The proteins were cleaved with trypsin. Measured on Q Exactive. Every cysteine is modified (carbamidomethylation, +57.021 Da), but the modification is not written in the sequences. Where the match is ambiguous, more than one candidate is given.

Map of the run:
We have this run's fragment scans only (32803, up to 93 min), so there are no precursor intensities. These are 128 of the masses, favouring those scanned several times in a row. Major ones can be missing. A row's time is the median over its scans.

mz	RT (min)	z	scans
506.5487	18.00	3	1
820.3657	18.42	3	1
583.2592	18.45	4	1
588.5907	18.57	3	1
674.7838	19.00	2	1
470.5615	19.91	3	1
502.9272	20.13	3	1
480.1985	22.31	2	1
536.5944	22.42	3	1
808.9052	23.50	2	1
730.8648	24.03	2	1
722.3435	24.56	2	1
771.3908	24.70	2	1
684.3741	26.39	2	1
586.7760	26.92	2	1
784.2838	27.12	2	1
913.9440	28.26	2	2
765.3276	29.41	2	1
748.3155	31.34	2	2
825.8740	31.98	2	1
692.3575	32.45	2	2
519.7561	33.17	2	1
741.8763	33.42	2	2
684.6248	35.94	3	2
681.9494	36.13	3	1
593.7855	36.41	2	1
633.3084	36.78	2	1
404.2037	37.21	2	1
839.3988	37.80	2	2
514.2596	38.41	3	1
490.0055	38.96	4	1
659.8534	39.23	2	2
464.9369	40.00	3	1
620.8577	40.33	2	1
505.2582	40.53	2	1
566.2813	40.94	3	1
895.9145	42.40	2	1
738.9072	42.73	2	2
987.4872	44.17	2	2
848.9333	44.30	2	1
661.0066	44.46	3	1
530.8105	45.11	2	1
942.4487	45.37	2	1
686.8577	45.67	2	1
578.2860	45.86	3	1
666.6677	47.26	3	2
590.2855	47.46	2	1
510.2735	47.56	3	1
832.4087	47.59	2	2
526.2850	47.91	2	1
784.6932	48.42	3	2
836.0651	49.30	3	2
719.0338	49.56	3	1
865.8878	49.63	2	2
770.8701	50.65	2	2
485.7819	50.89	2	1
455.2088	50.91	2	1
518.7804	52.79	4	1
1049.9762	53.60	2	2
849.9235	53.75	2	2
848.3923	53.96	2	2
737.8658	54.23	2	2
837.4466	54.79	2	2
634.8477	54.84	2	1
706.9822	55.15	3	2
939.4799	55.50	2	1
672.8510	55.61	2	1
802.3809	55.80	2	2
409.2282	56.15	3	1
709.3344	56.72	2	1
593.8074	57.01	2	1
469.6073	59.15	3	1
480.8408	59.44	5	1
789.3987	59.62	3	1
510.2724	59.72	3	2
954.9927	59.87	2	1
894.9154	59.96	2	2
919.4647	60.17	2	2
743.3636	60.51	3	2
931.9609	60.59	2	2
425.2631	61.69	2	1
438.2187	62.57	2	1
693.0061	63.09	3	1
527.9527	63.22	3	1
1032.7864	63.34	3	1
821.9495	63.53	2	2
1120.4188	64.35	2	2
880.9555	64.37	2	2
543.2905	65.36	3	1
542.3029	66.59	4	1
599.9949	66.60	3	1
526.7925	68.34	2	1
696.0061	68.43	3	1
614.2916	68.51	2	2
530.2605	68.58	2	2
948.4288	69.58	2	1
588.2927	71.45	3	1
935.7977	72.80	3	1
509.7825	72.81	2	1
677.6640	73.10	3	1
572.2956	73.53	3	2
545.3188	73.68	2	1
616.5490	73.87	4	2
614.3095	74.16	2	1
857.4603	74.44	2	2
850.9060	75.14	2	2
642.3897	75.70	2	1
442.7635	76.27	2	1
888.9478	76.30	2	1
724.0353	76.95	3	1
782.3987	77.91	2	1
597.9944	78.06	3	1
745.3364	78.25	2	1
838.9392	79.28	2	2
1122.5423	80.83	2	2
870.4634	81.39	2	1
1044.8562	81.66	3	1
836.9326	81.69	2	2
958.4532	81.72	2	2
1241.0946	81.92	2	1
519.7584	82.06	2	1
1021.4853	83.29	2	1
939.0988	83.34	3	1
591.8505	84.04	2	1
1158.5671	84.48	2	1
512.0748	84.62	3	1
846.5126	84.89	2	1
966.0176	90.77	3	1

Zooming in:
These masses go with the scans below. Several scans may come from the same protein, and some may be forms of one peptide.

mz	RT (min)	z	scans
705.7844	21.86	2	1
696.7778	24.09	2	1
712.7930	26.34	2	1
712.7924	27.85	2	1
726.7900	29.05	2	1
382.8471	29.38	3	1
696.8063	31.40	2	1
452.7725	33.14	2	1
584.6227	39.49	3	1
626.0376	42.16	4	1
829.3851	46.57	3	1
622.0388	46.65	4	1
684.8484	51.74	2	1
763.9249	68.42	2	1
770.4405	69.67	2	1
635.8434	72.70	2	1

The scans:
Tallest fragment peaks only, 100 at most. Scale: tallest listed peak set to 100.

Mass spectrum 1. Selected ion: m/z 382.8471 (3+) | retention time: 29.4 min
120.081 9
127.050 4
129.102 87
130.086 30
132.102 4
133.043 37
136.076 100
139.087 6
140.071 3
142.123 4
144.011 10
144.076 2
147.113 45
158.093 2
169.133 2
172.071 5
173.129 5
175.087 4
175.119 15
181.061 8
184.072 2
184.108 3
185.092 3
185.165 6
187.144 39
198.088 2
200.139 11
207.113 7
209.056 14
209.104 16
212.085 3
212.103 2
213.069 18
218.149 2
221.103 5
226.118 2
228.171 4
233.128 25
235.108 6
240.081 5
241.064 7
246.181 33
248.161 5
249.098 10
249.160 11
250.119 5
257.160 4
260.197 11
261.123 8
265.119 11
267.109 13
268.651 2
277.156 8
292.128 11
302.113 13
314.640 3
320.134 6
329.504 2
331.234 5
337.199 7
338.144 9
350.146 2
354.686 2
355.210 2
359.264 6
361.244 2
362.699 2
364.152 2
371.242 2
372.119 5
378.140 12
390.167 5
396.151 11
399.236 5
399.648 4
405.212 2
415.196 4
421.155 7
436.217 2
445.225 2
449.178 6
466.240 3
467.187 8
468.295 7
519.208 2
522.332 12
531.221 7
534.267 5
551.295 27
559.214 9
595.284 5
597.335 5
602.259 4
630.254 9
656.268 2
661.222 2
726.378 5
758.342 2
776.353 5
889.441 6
What each peak is: 132.10 y1, 133.04 a1, 136.08 imm Y, 240.08 b2-H2O, 260.20 y2, 320.13 int. EHA-H2O, 329.50 y8+++, 331.23 y3, 337.20 int. HAK, 338.14 int. EHA, 354.69 y6-H2O++, 378.14 int. EEH-H2O, 390.17 int. PYE, 396.15 int. EEH, 399.65 b6-H2O++, 421.16 b3, 436.22 y7-H2O++, 445.23 y7++, 466.24 int. EHAK, 467.19 int. EEHA, 468.30 y4, 519.21 int. PYEE, 559.21 int. YEEH, 597.34 y5, 656.27 int. PYEEH, 661.22 b5-H2O, 726.38 y6, 889.44 y7
Leading candidate: CPYEEHAKL
Confidence: 95%

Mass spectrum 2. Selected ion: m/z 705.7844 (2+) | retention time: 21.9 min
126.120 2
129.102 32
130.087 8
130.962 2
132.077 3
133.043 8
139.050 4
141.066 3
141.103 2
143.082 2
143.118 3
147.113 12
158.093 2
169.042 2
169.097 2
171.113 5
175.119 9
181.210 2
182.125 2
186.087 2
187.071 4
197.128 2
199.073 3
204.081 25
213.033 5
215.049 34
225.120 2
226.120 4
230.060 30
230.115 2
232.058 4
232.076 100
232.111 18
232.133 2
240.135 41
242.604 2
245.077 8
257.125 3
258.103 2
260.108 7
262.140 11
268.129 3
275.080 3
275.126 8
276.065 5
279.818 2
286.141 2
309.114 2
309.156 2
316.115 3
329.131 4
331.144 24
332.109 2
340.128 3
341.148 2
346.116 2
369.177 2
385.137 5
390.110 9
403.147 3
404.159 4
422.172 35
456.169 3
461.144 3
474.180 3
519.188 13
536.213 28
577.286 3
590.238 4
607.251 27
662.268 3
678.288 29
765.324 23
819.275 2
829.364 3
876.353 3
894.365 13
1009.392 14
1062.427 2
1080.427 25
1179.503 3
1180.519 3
What each peak is: 129.10 y1-H2O, 130.09 y1-NH3, 133.04 imm C(cam), 143.08 int. AA, 143.12 int. VA-CO, 147.11 y1, 158.09 int. AN-CO, 171.11 int. VA, 186.09 int. AN, 187.07 int. AD, 204.08 a2, 230.12 int. SAA, 232.08 b2, 232.11 int. CV-CO, 245.08 int. DE, 257.13 int. AAN, 260.11 int. CV, 262.14 y2, 275.08 int. NC, 276.07 int. CD, 286.14 int. VAD, 316.12 int. ADE, 331.14 b3, 332.11 int. DES, 346.12 int. ANC, 390.11 int. NCD, 403.15 int. ADES, 404.16 y3-H2O, 422.17 y3, 461.14 int. ANCD, 519.19 y4-NH3, 536.21 y4, 607.25 y5, 678.29 y6, 765.32 y7, 876.35 y8-H2O, 894.37 y8, 1009.39 y9, 1062.43 y10-H2O, 1080.43 y10, 1179.50 y11
Leading candidate: ACVADESAANCDK
Confidence: 99%

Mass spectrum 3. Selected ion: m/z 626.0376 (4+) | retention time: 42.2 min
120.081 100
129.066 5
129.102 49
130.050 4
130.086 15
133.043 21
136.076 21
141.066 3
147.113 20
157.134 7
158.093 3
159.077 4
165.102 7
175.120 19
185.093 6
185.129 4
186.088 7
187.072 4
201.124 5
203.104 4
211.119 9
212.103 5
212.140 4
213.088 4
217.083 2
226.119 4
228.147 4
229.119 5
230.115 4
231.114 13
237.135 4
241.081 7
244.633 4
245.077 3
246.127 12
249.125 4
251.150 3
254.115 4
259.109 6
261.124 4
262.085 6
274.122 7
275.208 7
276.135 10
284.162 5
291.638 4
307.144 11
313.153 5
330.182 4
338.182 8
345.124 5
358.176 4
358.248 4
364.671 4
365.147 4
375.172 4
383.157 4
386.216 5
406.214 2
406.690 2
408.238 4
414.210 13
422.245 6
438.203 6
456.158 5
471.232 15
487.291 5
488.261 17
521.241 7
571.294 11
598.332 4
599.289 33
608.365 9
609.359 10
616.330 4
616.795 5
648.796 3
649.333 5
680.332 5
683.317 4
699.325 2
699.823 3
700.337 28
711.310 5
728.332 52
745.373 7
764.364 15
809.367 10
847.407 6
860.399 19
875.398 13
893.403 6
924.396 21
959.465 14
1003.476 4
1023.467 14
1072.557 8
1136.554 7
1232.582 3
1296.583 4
What each peak is: 120.08 imm F, 129.10 y1-H2O, 130.09 y1-NH3, 133.04 imm C(cam), 147.11 y1, 158.09 int. GQ-CO, 159.08 int. GE-CO, 185.09 int. TT-H2O, 186.09 int. GQ, 187.07 int. GE, 203.10 int. TT, 211.12 b2-NH3, 212.10 int. QT-H2O, 217.08 int. DE-CO, 228.15 b2, 230.12 int. QT, 245.08 int. DE, 246.13 int. CL-CO, 262.09 int. TC, 274.12 int. CL, 275.21 y2, 276.14 int. FQ, 291.64 b6-NH3++, 358.25 y3-CH4SO, 364.67 b7++, 375.17 int. TCL, 386.22 a4, 414.21 b4, 422.25 y3, 438.20 b8++, 471.23 b5, 487.29 y4-CH4SO, 571.29 a6, 599.29 b6, 616.33 y5-CH4SO, 616.80 y10-CH4SO++, 648.80 y10++, 680.33 y5, 699.33 y11++, 699.82 y11++ isotope, 700.34 a7, 711.31 b7-NH3, 728.33 b7, 745.37 y6-CH4SO, 809.37 y6, 847.41 a8, 860.40 y7-CH4SO, 875.40 b8, 924.40 y7, 959.47 y8-CH4SO, 1003.48 b9, 1023.47 y8, 1072.56 y9-CH4SO, 1136.55 y9, 1232.58 y10-CH4SO, 1296.58 y10
Leading candidate: ARGEGQEFQTTCLVDEEEM[+15.9949]KK
Confidence: 99%

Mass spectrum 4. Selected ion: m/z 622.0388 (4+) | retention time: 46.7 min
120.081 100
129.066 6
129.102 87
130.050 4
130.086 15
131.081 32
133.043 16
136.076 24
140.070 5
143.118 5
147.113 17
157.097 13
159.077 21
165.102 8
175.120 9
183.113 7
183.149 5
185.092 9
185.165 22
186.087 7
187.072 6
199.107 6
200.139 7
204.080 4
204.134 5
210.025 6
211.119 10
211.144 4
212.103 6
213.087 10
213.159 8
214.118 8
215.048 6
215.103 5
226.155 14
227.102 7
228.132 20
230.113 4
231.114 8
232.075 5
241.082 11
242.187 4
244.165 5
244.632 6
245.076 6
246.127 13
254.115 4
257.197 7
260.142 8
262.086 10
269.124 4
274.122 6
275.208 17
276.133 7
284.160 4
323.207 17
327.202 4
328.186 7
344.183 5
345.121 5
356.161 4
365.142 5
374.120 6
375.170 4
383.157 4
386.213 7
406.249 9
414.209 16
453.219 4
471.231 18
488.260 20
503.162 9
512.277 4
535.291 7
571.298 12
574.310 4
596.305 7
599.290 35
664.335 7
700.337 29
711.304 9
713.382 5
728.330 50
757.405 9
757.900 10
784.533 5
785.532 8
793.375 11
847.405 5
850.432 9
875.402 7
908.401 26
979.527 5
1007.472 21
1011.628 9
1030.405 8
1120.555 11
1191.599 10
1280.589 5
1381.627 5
Compared with scan 3, the neutral mass is about 16.00 Da lighter. Recurring here: that scan's b4, b5, b6, b7, b8, y1 and y2. Shifted by that mass: scan 3's y3 to 406.25, y5 to 664.34, y6 to 793.38, y7 to 908.40, y8 to 1007.47.
What each peak is: 120.08 imm F, 129.10 y1-H2O, 130.09 y1-NH3, 133.04 imm C(cam), 147.11 y1, 211.12 b2-NH3, 257.20 y2-H2O, 275.21 y2, 328.19 int. LVD, 356.16 b7-NH3++, 374.12 int. DEE, 375.17 int. TCL, 386.21 a4, 406.25 y3, 414.21 b4, 453.22 b5-H2O, 471.23 b5, 503.16 int. DEEE, 535.29 y4, 571.30 a6, 599.29 b6, 664.34 y5, 700.34 a7, 711.30 b7-NH3, 728.33 b7, 793.38 y6, 847.41 a8, 875.40 b8, 908.40 y7, 1007.47 y8, 1120.56 y9, 1280.59 y10, 1381.63 y11
Leading candidate: ARGEGQEFQTTCLVDEEEMKK
Confidence: 99%

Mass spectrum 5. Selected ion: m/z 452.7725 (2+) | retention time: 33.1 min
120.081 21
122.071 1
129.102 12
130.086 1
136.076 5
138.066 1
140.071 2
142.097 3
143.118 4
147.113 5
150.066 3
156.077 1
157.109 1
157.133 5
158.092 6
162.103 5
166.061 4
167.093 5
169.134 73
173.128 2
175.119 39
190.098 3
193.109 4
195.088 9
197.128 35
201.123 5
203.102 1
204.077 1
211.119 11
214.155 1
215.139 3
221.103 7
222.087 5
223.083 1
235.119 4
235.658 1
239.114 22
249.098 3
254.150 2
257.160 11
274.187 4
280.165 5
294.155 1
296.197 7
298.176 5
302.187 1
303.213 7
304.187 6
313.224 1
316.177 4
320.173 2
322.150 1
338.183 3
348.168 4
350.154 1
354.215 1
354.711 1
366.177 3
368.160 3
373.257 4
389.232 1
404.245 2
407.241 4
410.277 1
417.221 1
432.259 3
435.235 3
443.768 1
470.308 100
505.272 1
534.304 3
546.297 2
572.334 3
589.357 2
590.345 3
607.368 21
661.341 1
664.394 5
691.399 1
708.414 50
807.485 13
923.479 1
What each peak is: 157.11 y1-H2O, 158.09 y1-NH3, 169.13 a2, 173.13 int. VT-CO, 175.12 y1, 197.13 b2, 201.12 int. VT, 211.12 int. TH-CO, 221.10 int. TH-H2O, 235.12 int. HP, 235.66 y4++, 239.11 int. TH, 257.16 y2-NH3, 274.19 y2, 280.17 b3-H2O, 296.20 int. PVV, 298.18 b3, 304.19 y5++, 320.17 int. VTH-H2O, 338.18 int. VTH, 354.71 y6++, 373.26 y3, 404.25 y7++, 407.24 a4, 417.22 b4-H2O, 435.24 b4, 443.77 parent-H2O++, 470.31 y4, 590.35 y5-NH3, 607.37 y5, 708.41 y6, 807.49 y7
Leading candidate: PVTHPVVR
Confidence: 99%

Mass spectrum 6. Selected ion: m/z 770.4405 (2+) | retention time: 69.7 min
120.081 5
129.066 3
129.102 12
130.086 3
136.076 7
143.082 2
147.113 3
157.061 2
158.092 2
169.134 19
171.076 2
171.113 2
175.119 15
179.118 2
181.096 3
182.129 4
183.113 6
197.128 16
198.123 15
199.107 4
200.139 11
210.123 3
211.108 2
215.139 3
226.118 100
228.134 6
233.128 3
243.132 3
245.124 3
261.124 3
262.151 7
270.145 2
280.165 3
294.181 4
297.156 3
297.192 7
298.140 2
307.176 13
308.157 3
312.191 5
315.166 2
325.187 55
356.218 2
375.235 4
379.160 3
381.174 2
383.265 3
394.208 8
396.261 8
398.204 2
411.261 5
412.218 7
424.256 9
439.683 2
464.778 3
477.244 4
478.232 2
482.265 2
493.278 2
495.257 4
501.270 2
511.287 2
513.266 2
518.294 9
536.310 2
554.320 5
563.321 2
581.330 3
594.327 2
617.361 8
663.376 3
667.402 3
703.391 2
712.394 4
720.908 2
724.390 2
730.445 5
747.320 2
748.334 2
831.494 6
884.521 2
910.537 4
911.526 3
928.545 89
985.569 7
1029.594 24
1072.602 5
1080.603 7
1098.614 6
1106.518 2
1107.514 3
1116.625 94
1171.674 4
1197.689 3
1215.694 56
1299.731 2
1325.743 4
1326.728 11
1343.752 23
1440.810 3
What each peak is: 158.09 y1-NH3, 169.13 a2, 171.11 int. TP-CO, 175.12 y1, 179.12 b2-H2O, 181.10 int. TP-H2O, 197.13 b2, 198.12 int. PQ-CO, 199.11 int. TP, 200.14 int. QV-CO, 215.14 int. TL, 226.12 int. PQ, 228.13 int. QV, 243.13 int. VE[+14.0157], 245.12 y2-NH3, 262.15 y2, 294.18 int. PTL-H2O, 297.16 int. QVS-H2O, 297.19 a3, 307.18 b3-H2O, 308.16 b3-NH3, 312.19 int. PTL, 315.17 int. QVS, 325.19 b3, 356.22 int. LVE[+14.0157], 375.24 y3, 396.26 a4, 411.26 int. PTLV, 412.22 int. PQVS, 424.26 b4, 464.78 y8++, 493.28 b5-H2O, 501.27 y4-NH3, 511.29 b5, 513.27 int. PQVST, 518.29 y4, 554.32 int. PTLVE[+14.0157], 594.33 b6-H2O, 617.36 y5, 663.38 y12-H2O++, 667.40 int. PTLVE[+14.0157]I, 712.39 y13-NH3++, 720.91 y13++, 730.45 y6, 831.49 y7, 910.54 y8-H2O, 911.53 y8-NH3, 928.55 y8, 1029.59 y9, 1098.61 y10-H2O, 1116.63 y10, 1197.69 y11-H2O, 1215.69 y11, 1325.74 y12-H2O, 1326.73 y12-NH3, 1343.75 y12, 1440.81 y13
Leading candidate: VPQVSTPTLVE[+14.0157]ISR
Confidence: 90%

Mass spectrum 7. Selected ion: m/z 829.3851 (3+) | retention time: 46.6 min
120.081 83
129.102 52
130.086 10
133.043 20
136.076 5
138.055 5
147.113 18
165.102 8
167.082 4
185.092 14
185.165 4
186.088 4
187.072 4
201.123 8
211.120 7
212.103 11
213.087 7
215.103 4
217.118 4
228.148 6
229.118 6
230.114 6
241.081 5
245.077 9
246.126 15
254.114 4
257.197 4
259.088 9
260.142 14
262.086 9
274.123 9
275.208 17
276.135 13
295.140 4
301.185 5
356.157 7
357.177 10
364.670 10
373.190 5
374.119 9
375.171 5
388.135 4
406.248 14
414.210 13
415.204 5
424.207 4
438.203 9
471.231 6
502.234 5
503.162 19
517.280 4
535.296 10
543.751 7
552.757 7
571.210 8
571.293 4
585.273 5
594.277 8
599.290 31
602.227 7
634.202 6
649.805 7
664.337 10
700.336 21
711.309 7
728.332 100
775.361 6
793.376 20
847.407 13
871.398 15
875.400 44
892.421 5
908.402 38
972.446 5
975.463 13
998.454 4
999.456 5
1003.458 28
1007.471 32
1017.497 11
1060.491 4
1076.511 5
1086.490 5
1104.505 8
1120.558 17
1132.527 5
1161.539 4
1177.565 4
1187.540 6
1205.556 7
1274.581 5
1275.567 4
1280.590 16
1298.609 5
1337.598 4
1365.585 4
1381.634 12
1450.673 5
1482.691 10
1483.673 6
What each peak is: 120.08 imm F, 129.10 y1-H2O, 130.09 y1-NH3, 133.04 imm C(cam), 147.11 y1, 186.09 int. GQ, 187.07 int. GE, 211.12 b2-NH3, 212.10 int. QT-H2O, 215.10 int. VD, 228.15 b2, 230.11 int. QT, 245.08 int. DE, 246.13 int. CL-CO, 257.20 y2-H2O, 260.14 int. MK, 262.09 int. TC, 274.12 int. CL, 275.21 y2, 276.14 int. FQ, 356.16 b7-NH3++, 364.67 b7++, 373.19 int. CLV, 374.12 int. DEE, 375.17 int. TCL, 388.14 int. EEE, 406.25 y3, 414.21 b4, 438.20 b8++, 471.23 b5, 502.23 b9++, 503.16 int. DEEE, 517.28 y4-H2O, 535.30 y4, 543.75 b10-H2O++, 552.76 b10++, 571.29 a6, 594.28 b11-H2O++, 599.29 b6, 664.34 y5, 700.34 a7, 711.31 b7-NH3, 728.33 b7, 775.36 y6-H2O, 793.38 y6, 847.41 a8, 875.40 b8, 908.40 y7, 975.46 a9, 1003.46 b9, 1007.47 y8, 1076.51 a10, 1086.49 b10-H2O, 1104.51 b10, 1120.56 y9, 1177.57 a11, 1187.54 b11-H2O, 1205.56 b11, 1280.59 y10, 1337.60 a12, 1365.59 b12, 1381.63 y11, 1482.69 y12
Leading candidate: ARGEGQEFQTTCLVDEEEMKK as its M+1 isotope
Confidence: 99%

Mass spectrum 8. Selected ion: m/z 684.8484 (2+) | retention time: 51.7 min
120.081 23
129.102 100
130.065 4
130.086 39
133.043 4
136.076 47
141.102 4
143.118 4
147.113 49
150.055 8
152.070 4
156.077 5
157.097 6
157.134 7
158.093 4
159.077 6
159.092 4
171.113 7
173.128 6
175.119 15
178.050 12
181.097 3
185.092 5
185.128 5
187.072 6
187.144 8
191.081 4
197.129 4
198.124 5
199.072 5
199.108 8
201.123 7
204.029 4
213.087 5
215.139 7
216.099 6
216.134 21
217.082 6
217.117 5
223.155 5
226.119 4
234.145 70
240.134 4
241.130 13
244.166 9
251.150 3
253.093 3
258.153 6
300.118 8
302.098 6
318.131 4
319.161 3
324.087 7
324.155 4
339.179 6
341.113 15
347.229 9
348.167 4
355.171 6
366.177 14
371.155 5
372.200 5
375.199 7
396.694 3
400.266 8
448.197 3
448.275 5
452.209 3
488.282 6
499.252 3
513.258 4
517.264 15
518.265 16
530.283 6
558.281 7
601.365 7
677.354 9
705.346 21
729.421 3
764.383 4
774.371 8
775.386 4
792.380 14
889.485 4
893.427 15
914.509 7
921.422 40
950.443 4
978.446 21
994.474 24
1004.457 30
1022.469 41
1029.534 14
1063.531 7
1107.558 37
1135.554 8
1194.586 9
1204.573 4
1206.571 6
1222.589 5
What each peak is: 120.08 imm F, 129.10 y1-H2O, 130.09 y1-NH3, 147.11 y1, 159.09 imm W, 216.13 y2-H2O, 217.12 y2-NH3, 234.15 y2, 241.13 b2-NH3, 258.15 b2, 300.12 int. SET-H2O, 318.13 int. SET, 347.23 y3, 355.17 b3-NH3, 372.20 b3, 396.69 b6++, 448.20 int. NWF, 448.28 y4, 452.21 b7-H2O++, 499.25 y8++, 530.28 a4, 558.28 b4, 677.35 a5, 705.35 b5, 764.38 a6, 774.37 b6-H2O, 792.38 b6, 893.43 a7, 921.42 b7, 994.47 a8, 1004.46 b8-H2O, 1022.47 b8, 1107.56 a9, 1135.55 b9, 1194.59 a10, 1204.57 b10-H2O, 1222.59 b10
Leading candidate: TRNWFSETISK
Confidence: 99%

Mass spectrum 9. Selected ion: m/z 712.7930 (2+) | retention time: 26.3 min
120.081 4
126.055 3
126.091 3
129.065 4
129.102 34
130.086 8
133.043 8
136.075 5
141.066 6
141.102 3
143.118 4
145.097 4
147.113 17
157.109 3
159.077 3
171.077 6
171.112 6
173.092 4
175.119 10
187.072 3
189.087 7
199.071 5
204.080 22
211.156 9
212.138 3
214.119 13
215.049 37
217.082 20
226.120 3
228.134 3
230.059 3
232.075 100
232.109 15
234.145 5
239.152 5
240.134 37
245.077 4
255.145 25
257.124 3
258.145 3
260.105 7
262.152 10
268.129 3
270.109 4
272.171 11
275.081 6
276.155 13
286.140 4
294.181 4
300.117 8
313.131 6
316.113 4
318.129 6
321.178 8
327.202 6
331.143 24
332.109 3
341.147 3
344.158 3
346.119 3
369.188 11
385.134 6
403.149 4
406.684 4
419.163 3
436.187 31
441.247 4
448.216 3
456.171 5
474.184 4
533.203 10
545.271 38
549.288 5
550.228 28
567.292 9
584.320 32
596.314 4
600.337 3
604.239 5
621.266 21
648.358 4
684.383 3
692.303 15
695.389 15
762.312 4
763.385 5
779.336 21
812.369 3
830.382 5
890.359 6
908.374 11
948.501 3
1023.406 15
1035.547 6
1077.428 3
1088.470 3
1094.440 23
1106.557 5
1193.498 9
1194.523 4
What each peak is: none
Leading candidate: no confident match

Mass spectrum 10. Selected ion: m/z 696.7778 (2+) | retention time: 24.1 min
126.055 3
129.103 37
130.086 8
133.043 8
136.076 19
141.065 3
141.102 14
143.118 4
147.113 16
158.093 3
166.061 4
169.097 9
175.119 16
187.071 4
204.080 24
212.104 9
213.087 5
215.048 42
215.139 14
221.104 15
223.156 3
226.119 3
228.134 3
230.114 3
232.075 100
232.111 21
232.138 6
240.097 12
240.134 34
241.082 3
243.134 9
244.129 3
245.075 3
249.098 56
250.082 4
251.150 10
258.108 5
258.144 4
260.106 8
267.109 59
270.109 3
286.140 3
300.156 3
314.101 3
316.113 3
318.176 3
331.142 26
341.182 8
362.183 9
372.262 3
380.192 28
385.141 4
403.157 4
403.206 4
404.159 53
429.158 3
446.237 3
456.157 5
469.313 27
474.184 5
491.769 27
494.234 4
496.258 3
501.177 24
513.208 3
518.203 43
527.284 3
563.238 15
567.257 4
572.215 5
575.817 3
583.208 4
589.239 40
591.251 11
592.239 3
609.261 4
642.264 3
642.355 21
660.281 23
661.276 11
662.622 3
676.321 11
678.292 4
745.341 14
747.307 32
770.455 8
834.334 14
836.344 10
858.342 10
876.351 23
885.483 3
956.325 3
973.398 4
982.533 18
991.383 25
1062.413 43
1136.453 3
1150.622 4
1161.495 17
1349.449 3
Against scan 2, the neutral mass is about 18.01 Da lighter. The peaks in common include that scan's b2, b3 and y1. Moved by the same mass: scan 2's y2 to 244.13, y3 to 404.16, y4 to 518.20, y5 to 589.24, y6 to 660.28.
What each peak is: 129.10 y1-H2O, 130.09 y1-NH3, 133.04 imm C(cam), 147.11 y1, 204.08 a2, 212.10 int. SAA-H2O, 226.12 y2-H2O, 230.11 int. SAA, 232.08 b2, 244.13 y2, 286.14 int. VAD, 316.11 int. ADE, 331.14 b3, 404.16 y3, 501.18 y4-NH3, 518.20 y4, 572.22 y5-NH3, 589.24 y5, 642.26 y6-H2O, 660.28 y6, 747.31 y7, 858.34 y8-H2O, 876.35 y8, 991.38 y9, 1062.41 y10, 1161.50 y11
Leading candidate: ACVADESAANCD[-18.0106]K
Confidence: 90%

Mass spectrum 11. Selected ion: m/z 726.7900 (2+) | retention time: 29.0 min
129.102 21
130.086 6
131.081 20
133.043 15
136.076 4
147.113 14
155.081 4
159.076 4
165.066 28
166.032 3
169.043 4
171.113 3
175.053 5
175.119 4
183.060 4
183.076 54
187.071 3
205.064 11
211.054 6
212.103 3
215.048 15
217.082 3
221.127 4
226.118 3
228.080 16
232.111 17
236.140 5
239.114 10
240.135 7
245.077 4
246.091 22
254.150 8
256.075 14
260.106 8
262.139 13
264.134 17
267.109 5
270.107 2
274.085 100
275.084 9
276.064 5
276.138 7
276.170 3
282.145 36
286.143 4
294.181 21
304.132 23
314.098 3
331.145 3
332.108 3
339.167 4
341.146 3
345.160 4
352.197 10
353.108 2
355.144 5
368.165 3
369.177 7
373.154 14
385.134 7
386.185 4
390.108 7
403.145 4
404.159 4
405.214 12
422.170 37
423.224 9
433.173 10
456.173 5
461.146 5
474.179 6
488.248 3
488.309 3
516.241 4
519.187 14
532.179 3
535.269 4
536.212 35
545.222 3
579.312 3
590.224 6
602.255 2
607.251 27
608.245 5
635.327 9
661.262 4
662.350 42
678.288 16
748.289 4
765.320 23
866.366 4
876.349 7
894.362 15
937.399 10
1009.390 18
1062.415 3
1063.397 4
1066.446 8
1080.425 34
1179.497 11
Relative to scan 2, this peptide measures about 42.01 Da heavier. The peaks in common include that scan's y4, y5, y6, y7, y8, y9, y10 and y11. Shifted by that mass: that scan's b2 to 274.09, b3 to 373.15.
What each peak is: 129.10 y1-H2O, 130.09 y1-NH3, 131.08 int. SA-CO, 133.04 imm C(cam), 147.11 y1, 159.08 int. SA, 171.11 int. VA, 187.07 int. AD, 217.08 int. ES, 232.11 int. CV-CO, 245.08 int. DE, 246.09 a2, 256.08 b2-H2O, 260.11 int. CV, 262.14 y2, 274.09 b2, 276.06 int. CD, 314.10 int. DES-H2O, 331.15 int. CVA, 332.11 int. DES, 345.16 a3, 355.14 b3-H2O, 373.15 b3, 390.11 int. NCD, 403.15 int. ADES, 404.16 y3-H2O, 422.17 y3, 461.15 int. ANCD, 519.19 y4-NH3, 536.21 y4, 590.22 y5-NH3, 607.25 y5, 661.26 y6-NH3, 678.29 y6, 748.29 y7-NH3, 765.32 y7, 876.35 y8-H2O, 894.36 y8, 1009.39 y9, 1062.42 y10-H2O, 1063.40 y10-NH3, 1080.43 y10, 1179.50 y11
Leading candidate: [+42.0106]-ACVADESAANCDK
Confidence: 85%

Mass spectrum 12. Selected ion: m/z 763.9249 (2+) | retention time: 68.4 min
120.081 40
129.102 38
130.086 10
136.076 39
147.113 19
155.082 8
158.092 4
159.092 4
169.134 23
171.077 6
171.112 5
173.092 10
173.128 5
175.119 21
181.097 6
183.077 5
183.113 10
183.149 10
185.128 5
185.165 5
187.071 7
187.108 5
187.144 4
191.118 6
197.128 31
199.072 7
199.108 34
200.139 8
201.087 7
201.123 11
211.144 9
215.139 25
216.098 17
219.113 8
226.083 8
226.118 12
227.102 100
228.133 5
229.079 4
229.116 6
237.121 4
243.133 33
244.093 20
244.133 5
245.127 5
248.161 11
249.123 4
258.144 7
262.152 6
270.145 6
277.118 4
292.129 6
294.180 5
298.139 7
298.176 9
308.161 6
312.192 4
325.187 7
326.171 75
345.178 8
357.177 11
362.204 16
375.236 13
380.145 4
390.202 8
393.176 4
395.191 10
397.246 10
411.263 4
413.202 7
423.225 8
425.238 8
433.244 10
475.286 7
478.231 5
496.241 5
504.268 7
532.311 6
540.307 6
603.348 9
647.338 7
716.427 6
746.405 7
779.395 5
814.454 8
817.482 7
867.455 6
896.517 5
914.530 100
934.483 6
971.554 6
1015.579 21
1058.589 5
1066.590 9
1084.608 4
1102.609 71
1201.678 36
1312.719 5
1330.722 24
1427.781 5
Compared with scan 6, the neutral mass is about 13.03 Da lighter. Shared peaks include scan 6's b2, y1, y2 and y3. Shifted by that mass: scan 6's y12 to 1330.72, y13 to 1427.78.
What each peak is: 158.09 y1-NH3, 169.13 a2, 175.12 y1, 197.13 b2, 245.13 y2-NH3, 262.15 y2, 294.18 int. PTL-H2O, 298.18 a3, 308.16 b3-H2O, 312.19 int. PTL, 326.17 b3, 375.24 y3, 397.25 a4, 411.26 int. PTLV, 413.20 int. PQ[+0.9840]VS, 425.24 b4, 540.31 int. PTLVE, 603.35 y5, 716.43 y6, 817.48 y7, 896.52 y8-H2O, 914.53 y8, 1015.58 y9, 1084.61 y10-H2O, 1102.61 y10, 1201.68 y11, 1312.72 y12-H2O, 1330.72 y12, 1427.78 y13
Leading candidate: VPQ[+0.9840]VSTPTLVEISR
Confidence: 99%

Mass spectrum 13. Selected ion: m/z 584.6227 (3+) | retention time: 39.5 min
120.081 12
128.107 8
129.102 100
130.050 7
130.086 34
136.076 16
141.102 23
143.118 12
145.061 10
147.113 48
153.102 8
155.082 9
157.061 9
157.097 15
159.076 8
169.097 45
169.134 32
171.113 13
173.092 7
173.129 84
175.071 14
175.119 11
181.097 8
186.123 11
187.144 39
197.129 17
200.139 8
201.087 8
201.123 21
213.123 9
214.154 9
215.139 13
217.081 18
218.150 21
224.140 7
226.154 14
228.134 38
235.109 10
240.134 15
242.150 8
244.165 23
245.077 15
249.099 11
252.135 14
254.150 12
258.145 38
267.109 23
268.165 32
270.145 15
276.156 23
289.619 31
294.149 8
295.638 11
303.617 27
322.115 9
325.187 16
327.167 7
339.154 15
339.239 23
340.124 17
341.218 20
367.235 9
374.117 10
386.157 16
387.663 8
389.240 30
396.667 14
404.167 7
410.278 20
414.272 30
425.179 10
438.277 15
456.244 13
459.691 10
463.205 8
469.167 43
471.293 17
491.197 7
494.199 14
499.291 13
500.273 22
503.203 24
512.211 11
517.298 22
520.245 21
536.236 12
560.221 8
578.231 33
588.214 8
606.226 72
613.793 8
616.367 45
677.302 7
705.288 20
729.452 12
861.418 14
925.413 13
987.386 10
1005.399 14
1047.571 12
What each peak is: 129.10 y1-H2O, 130.09 y1-NH3, 147.11 y1, 175.07 a2, 258.15 y2-H2O, 276.16 y2, 303.62 b5++, 322.12 b3-H2O, 340.12 b3, 341.22 int. IVQ, 386.16 int. HEH-H2O, 387.66 b7-H2O++, 389.24 y3, 396.67 b7++, 404.17 int. HEH, 425.18 b8++, 459.69 b9-H2O++, 469.17 b4, 491.20 int. SHEH, 499.29 y4-H2O, 500.27 y4-NH3, 503.20 b10-H2O++, 512.21 b10++, 517.30 y4, 578.23 a5, 588.21 b5-H2O, 606.23 b5, 616.37 y5, 677.30 a6, 705.29 b6, 729.45 y6, 1005.40 b10-H2O, 1047.57 y10
Leading candidate: DSHEHVSGSSIVQLEK
Confidence: 99%

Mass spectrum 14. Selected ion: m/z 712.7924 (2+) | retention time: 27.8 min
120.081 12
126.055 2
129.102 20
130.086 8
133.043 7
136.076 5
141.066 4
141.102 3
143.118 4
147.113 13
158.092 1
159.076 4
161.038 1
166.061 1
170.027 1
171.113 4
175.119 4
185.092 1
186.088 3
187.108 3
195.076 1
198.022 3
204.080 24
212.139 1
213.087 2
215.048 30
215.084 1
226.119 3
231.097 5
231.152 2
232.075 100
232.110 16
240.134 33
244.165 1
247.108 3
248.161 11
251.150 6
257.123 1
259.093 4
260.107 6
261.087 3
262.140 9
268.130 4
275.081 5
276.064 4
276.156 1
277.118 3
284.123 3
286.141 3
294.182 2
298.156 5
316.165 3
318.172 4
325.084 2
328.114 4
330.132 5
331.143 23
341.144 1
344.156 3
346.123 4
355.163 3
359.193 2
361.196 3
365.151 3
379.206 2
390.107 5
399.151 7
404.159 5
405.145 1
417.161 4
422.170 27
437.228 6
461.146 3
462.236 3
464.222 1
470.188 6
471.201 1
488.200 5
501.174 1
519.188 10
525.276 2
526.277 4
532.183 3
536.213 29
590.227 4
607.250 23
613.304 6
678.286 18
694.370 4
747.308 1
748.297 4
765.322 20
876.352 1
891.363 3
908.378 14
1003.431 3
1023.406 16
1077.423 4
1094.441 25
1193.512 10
Compared with scan 2, the neutral mass is about 14.02 Da heavier. The peaks in common include that scan's b3, y1, y2, y3, y4, y5, y6 and y7. Moved by the same mass: scan 2's y8 to 908.38, y9 to 1023.41, y10 to 1094.44, y11 to 1193.51.
What each peak is: 129.10 y1-H2O, 130.09 y1-NH3, 133.04 imm C(cam), 141.07 int. SA-H2O, 143.12 int. VA-CO, 147.11 y1, 158.09 int. AN-CO, 159.08 int. SA, 171.11 int. VA, 186.09 int. AN, 204.08 a2, 213.09 int. E[+14.0157]S-H2O, 231.10 int. E[+14.0157]S, 232.08 b2, 232.11 int. CV-CO, 257.12 int. AAN, 259.09 int. DE[+14.0157], 260.11 int. CV, 262.14 y2, 275.08 int. NC, 276.06 int. CD, 286.14 int. VAD, 328.11 int. DE[+14.0157]S-H2O, 330.13 int. ADE[+14.0157], 331.14 b3, 344.16 int. SAAN, 346.12 int. DE[+14.0157]S, 390.11 int. NCD, 404.16 y3-H2O, 405.15 y3-NH3, 417.16 int. ADE[+14.0157]S, 422.17 y3, 461.15 int. ANCD, 519.19 y4-NH3, 536.21 y4, 590.23 y5-NH3, 607.25 y5, 678.29 y6, 748.30 y7-NH3, 765.32 y7, 908.38 y8, 1023.41 y9, 1077.42 y10-NH3, 1094.44 y10, 1193.51 y11
Leading candidate: ACVADE[+14.0157]SAANCDK
Confidence: 90%

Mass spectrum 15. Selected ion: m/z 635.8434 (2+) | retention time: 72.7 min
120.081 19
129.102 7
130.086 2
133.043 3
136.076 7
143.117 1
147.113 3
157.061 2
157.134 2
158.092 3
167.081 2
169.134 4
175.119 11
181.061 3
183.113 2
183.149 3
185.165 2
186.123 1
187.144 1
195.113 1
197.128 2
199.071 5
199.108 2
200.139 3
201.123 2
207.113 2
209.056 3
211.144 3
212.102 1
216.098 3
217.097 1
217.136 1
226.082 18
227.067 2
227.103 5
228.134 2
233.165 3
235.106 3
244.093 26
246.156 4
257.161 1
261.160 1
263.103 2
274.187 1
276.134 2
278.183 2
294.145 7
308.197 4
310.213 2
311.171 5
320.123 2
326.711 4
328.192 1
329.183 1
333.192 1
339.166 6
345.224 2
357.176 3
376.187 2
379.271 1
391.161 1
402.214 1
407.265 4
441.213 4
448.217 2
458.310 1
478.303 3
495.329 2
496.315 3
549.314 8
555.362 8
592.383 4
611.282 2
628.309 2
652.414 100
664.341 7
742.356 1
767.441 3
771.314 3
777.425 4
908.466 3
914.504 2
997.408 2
What each peak is: 120.08 imm F, 158.09 y1-NH3, 175.12 y1, 183.15 int. PI-CO, 195.11 int. PP, 200.14 int. NL-CO, 211.14 int. PI, 216.10 a2, 226.08 b2-H2O, 227.07 b2-NH3, 228.13 int. NL, 233.17 int. LF-CO, 235.11 int. FD-CO, 244.09 b2, 246.16 y2, 261.16 int. LF, 263.10 int. FD, 278.18 y5++, 308.20 int. PPI, 310.21 int. PIV, 326.71 y6++, 329.18 a3, 339.17 b3-H2O, 345.22 y3, 357.18 b3, 376.19 int. LFD, 407.27 int. PPIV, 458.31 y4, 478.30 int. PPIVA, 555.36 y5, 652.41 y6, 767.44 y7, 914.50 y8
Leading candidate: ENLFDPPIVAR
Confidence: 99%

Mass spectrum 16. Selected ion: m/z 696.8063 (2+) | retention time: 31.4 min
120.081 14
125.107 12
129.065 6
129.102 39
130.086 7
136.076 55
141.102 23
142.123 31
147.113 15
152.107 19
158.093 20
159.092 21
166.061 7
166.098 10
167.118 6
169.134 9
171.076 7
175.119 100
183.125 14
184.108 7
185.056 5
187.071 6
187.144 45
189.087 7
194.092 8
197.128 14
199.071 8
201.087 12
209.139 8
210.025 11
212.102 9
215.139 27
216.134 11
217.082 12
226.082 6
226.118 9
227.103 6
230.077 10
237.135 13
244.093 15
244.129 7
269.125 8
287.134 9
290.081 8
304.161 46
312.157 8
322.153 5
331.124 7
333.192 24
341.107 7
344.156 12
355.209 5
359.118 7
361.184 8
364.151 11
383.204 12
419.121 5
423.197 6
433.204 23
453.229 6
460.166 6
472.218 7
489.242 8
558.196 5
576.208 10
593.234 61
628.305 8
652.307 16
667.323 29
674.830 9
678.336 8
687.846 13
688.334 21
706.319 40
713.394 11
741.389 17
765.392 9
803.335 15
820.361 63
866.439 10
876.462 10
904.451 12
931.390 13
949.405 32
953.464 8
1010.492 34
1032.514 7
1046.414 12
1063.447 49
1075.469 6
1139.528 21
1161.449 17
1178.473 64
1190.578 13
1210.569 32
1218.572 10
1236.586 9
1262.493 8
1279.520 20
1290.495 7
What each peak is: 158.09 y1-NH3, 175.12 y1, 187.14 a2, 189.09 int. TD-CO, 197.13 b2-H2O, 199.07 int. TD-H2O, 215.14 b2, 217.08 int. TD, 226.08 int. NE-H2O, 230.08 int. DN, 244.09 int. NE, 287.13 y2-NH3, 290.08 int. CE, 304.16 y2, 312.16 b3-H2O, 331.12 int. TDN, 341.11 int. DNE-H2O, 359.12 int. DNE, 419.12 int. CEE, 433.20 y3, 460.17 int. TDNE, 576.21 y4-NH3, 593.23 y4, 706.32 y5, 803.34 y6-NH3, 820.36 y6, 931.39 y7-H2O, 949.41 y7, 1046.41 y8-NH3, 1063.45 y8, 1161.45 y9-NH3, 1178.47 y9, 1262.49 y10-NH3, 1279.52 y10
Leading candidate: LTDNENLCEER
Confidence: 99%

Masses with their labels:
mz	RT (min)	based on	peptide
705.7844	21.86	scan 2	ACVADESAANCDK
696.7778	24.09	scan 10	ACVADESAANCD[-18.0106]K
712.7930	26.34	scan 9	unassigned
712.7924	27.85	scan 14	ACVADE[+14.0157]SAANCDK
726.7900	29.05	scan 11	[+42.0106]-ACVADESAANCDK
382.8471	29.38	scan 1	CPYEEHAKL
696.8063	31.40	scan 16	LTDNENLCEER
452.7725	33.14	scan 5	PVTHPVVR
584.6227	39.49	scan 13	DSHEHVSGSSIVQLEK
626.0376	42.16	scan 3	ARGEGQEFQTTCLVDEEEM[+15.9949]KK
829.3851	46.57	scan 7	ARGEGQEFQTTCLVDEEEMKK as its M+1 isotope
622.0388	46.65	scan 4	ARGEGQEFQTTCLVDEEEMKK
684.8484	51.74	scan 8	TRNWFSETISK
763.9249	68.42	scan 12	VPQ[+0.9840]VSTPTLVEISR
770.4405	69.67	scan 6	VPQVSTPTLVE[+14.0157]ISR
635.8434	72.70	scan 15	ENLFDPPIVAR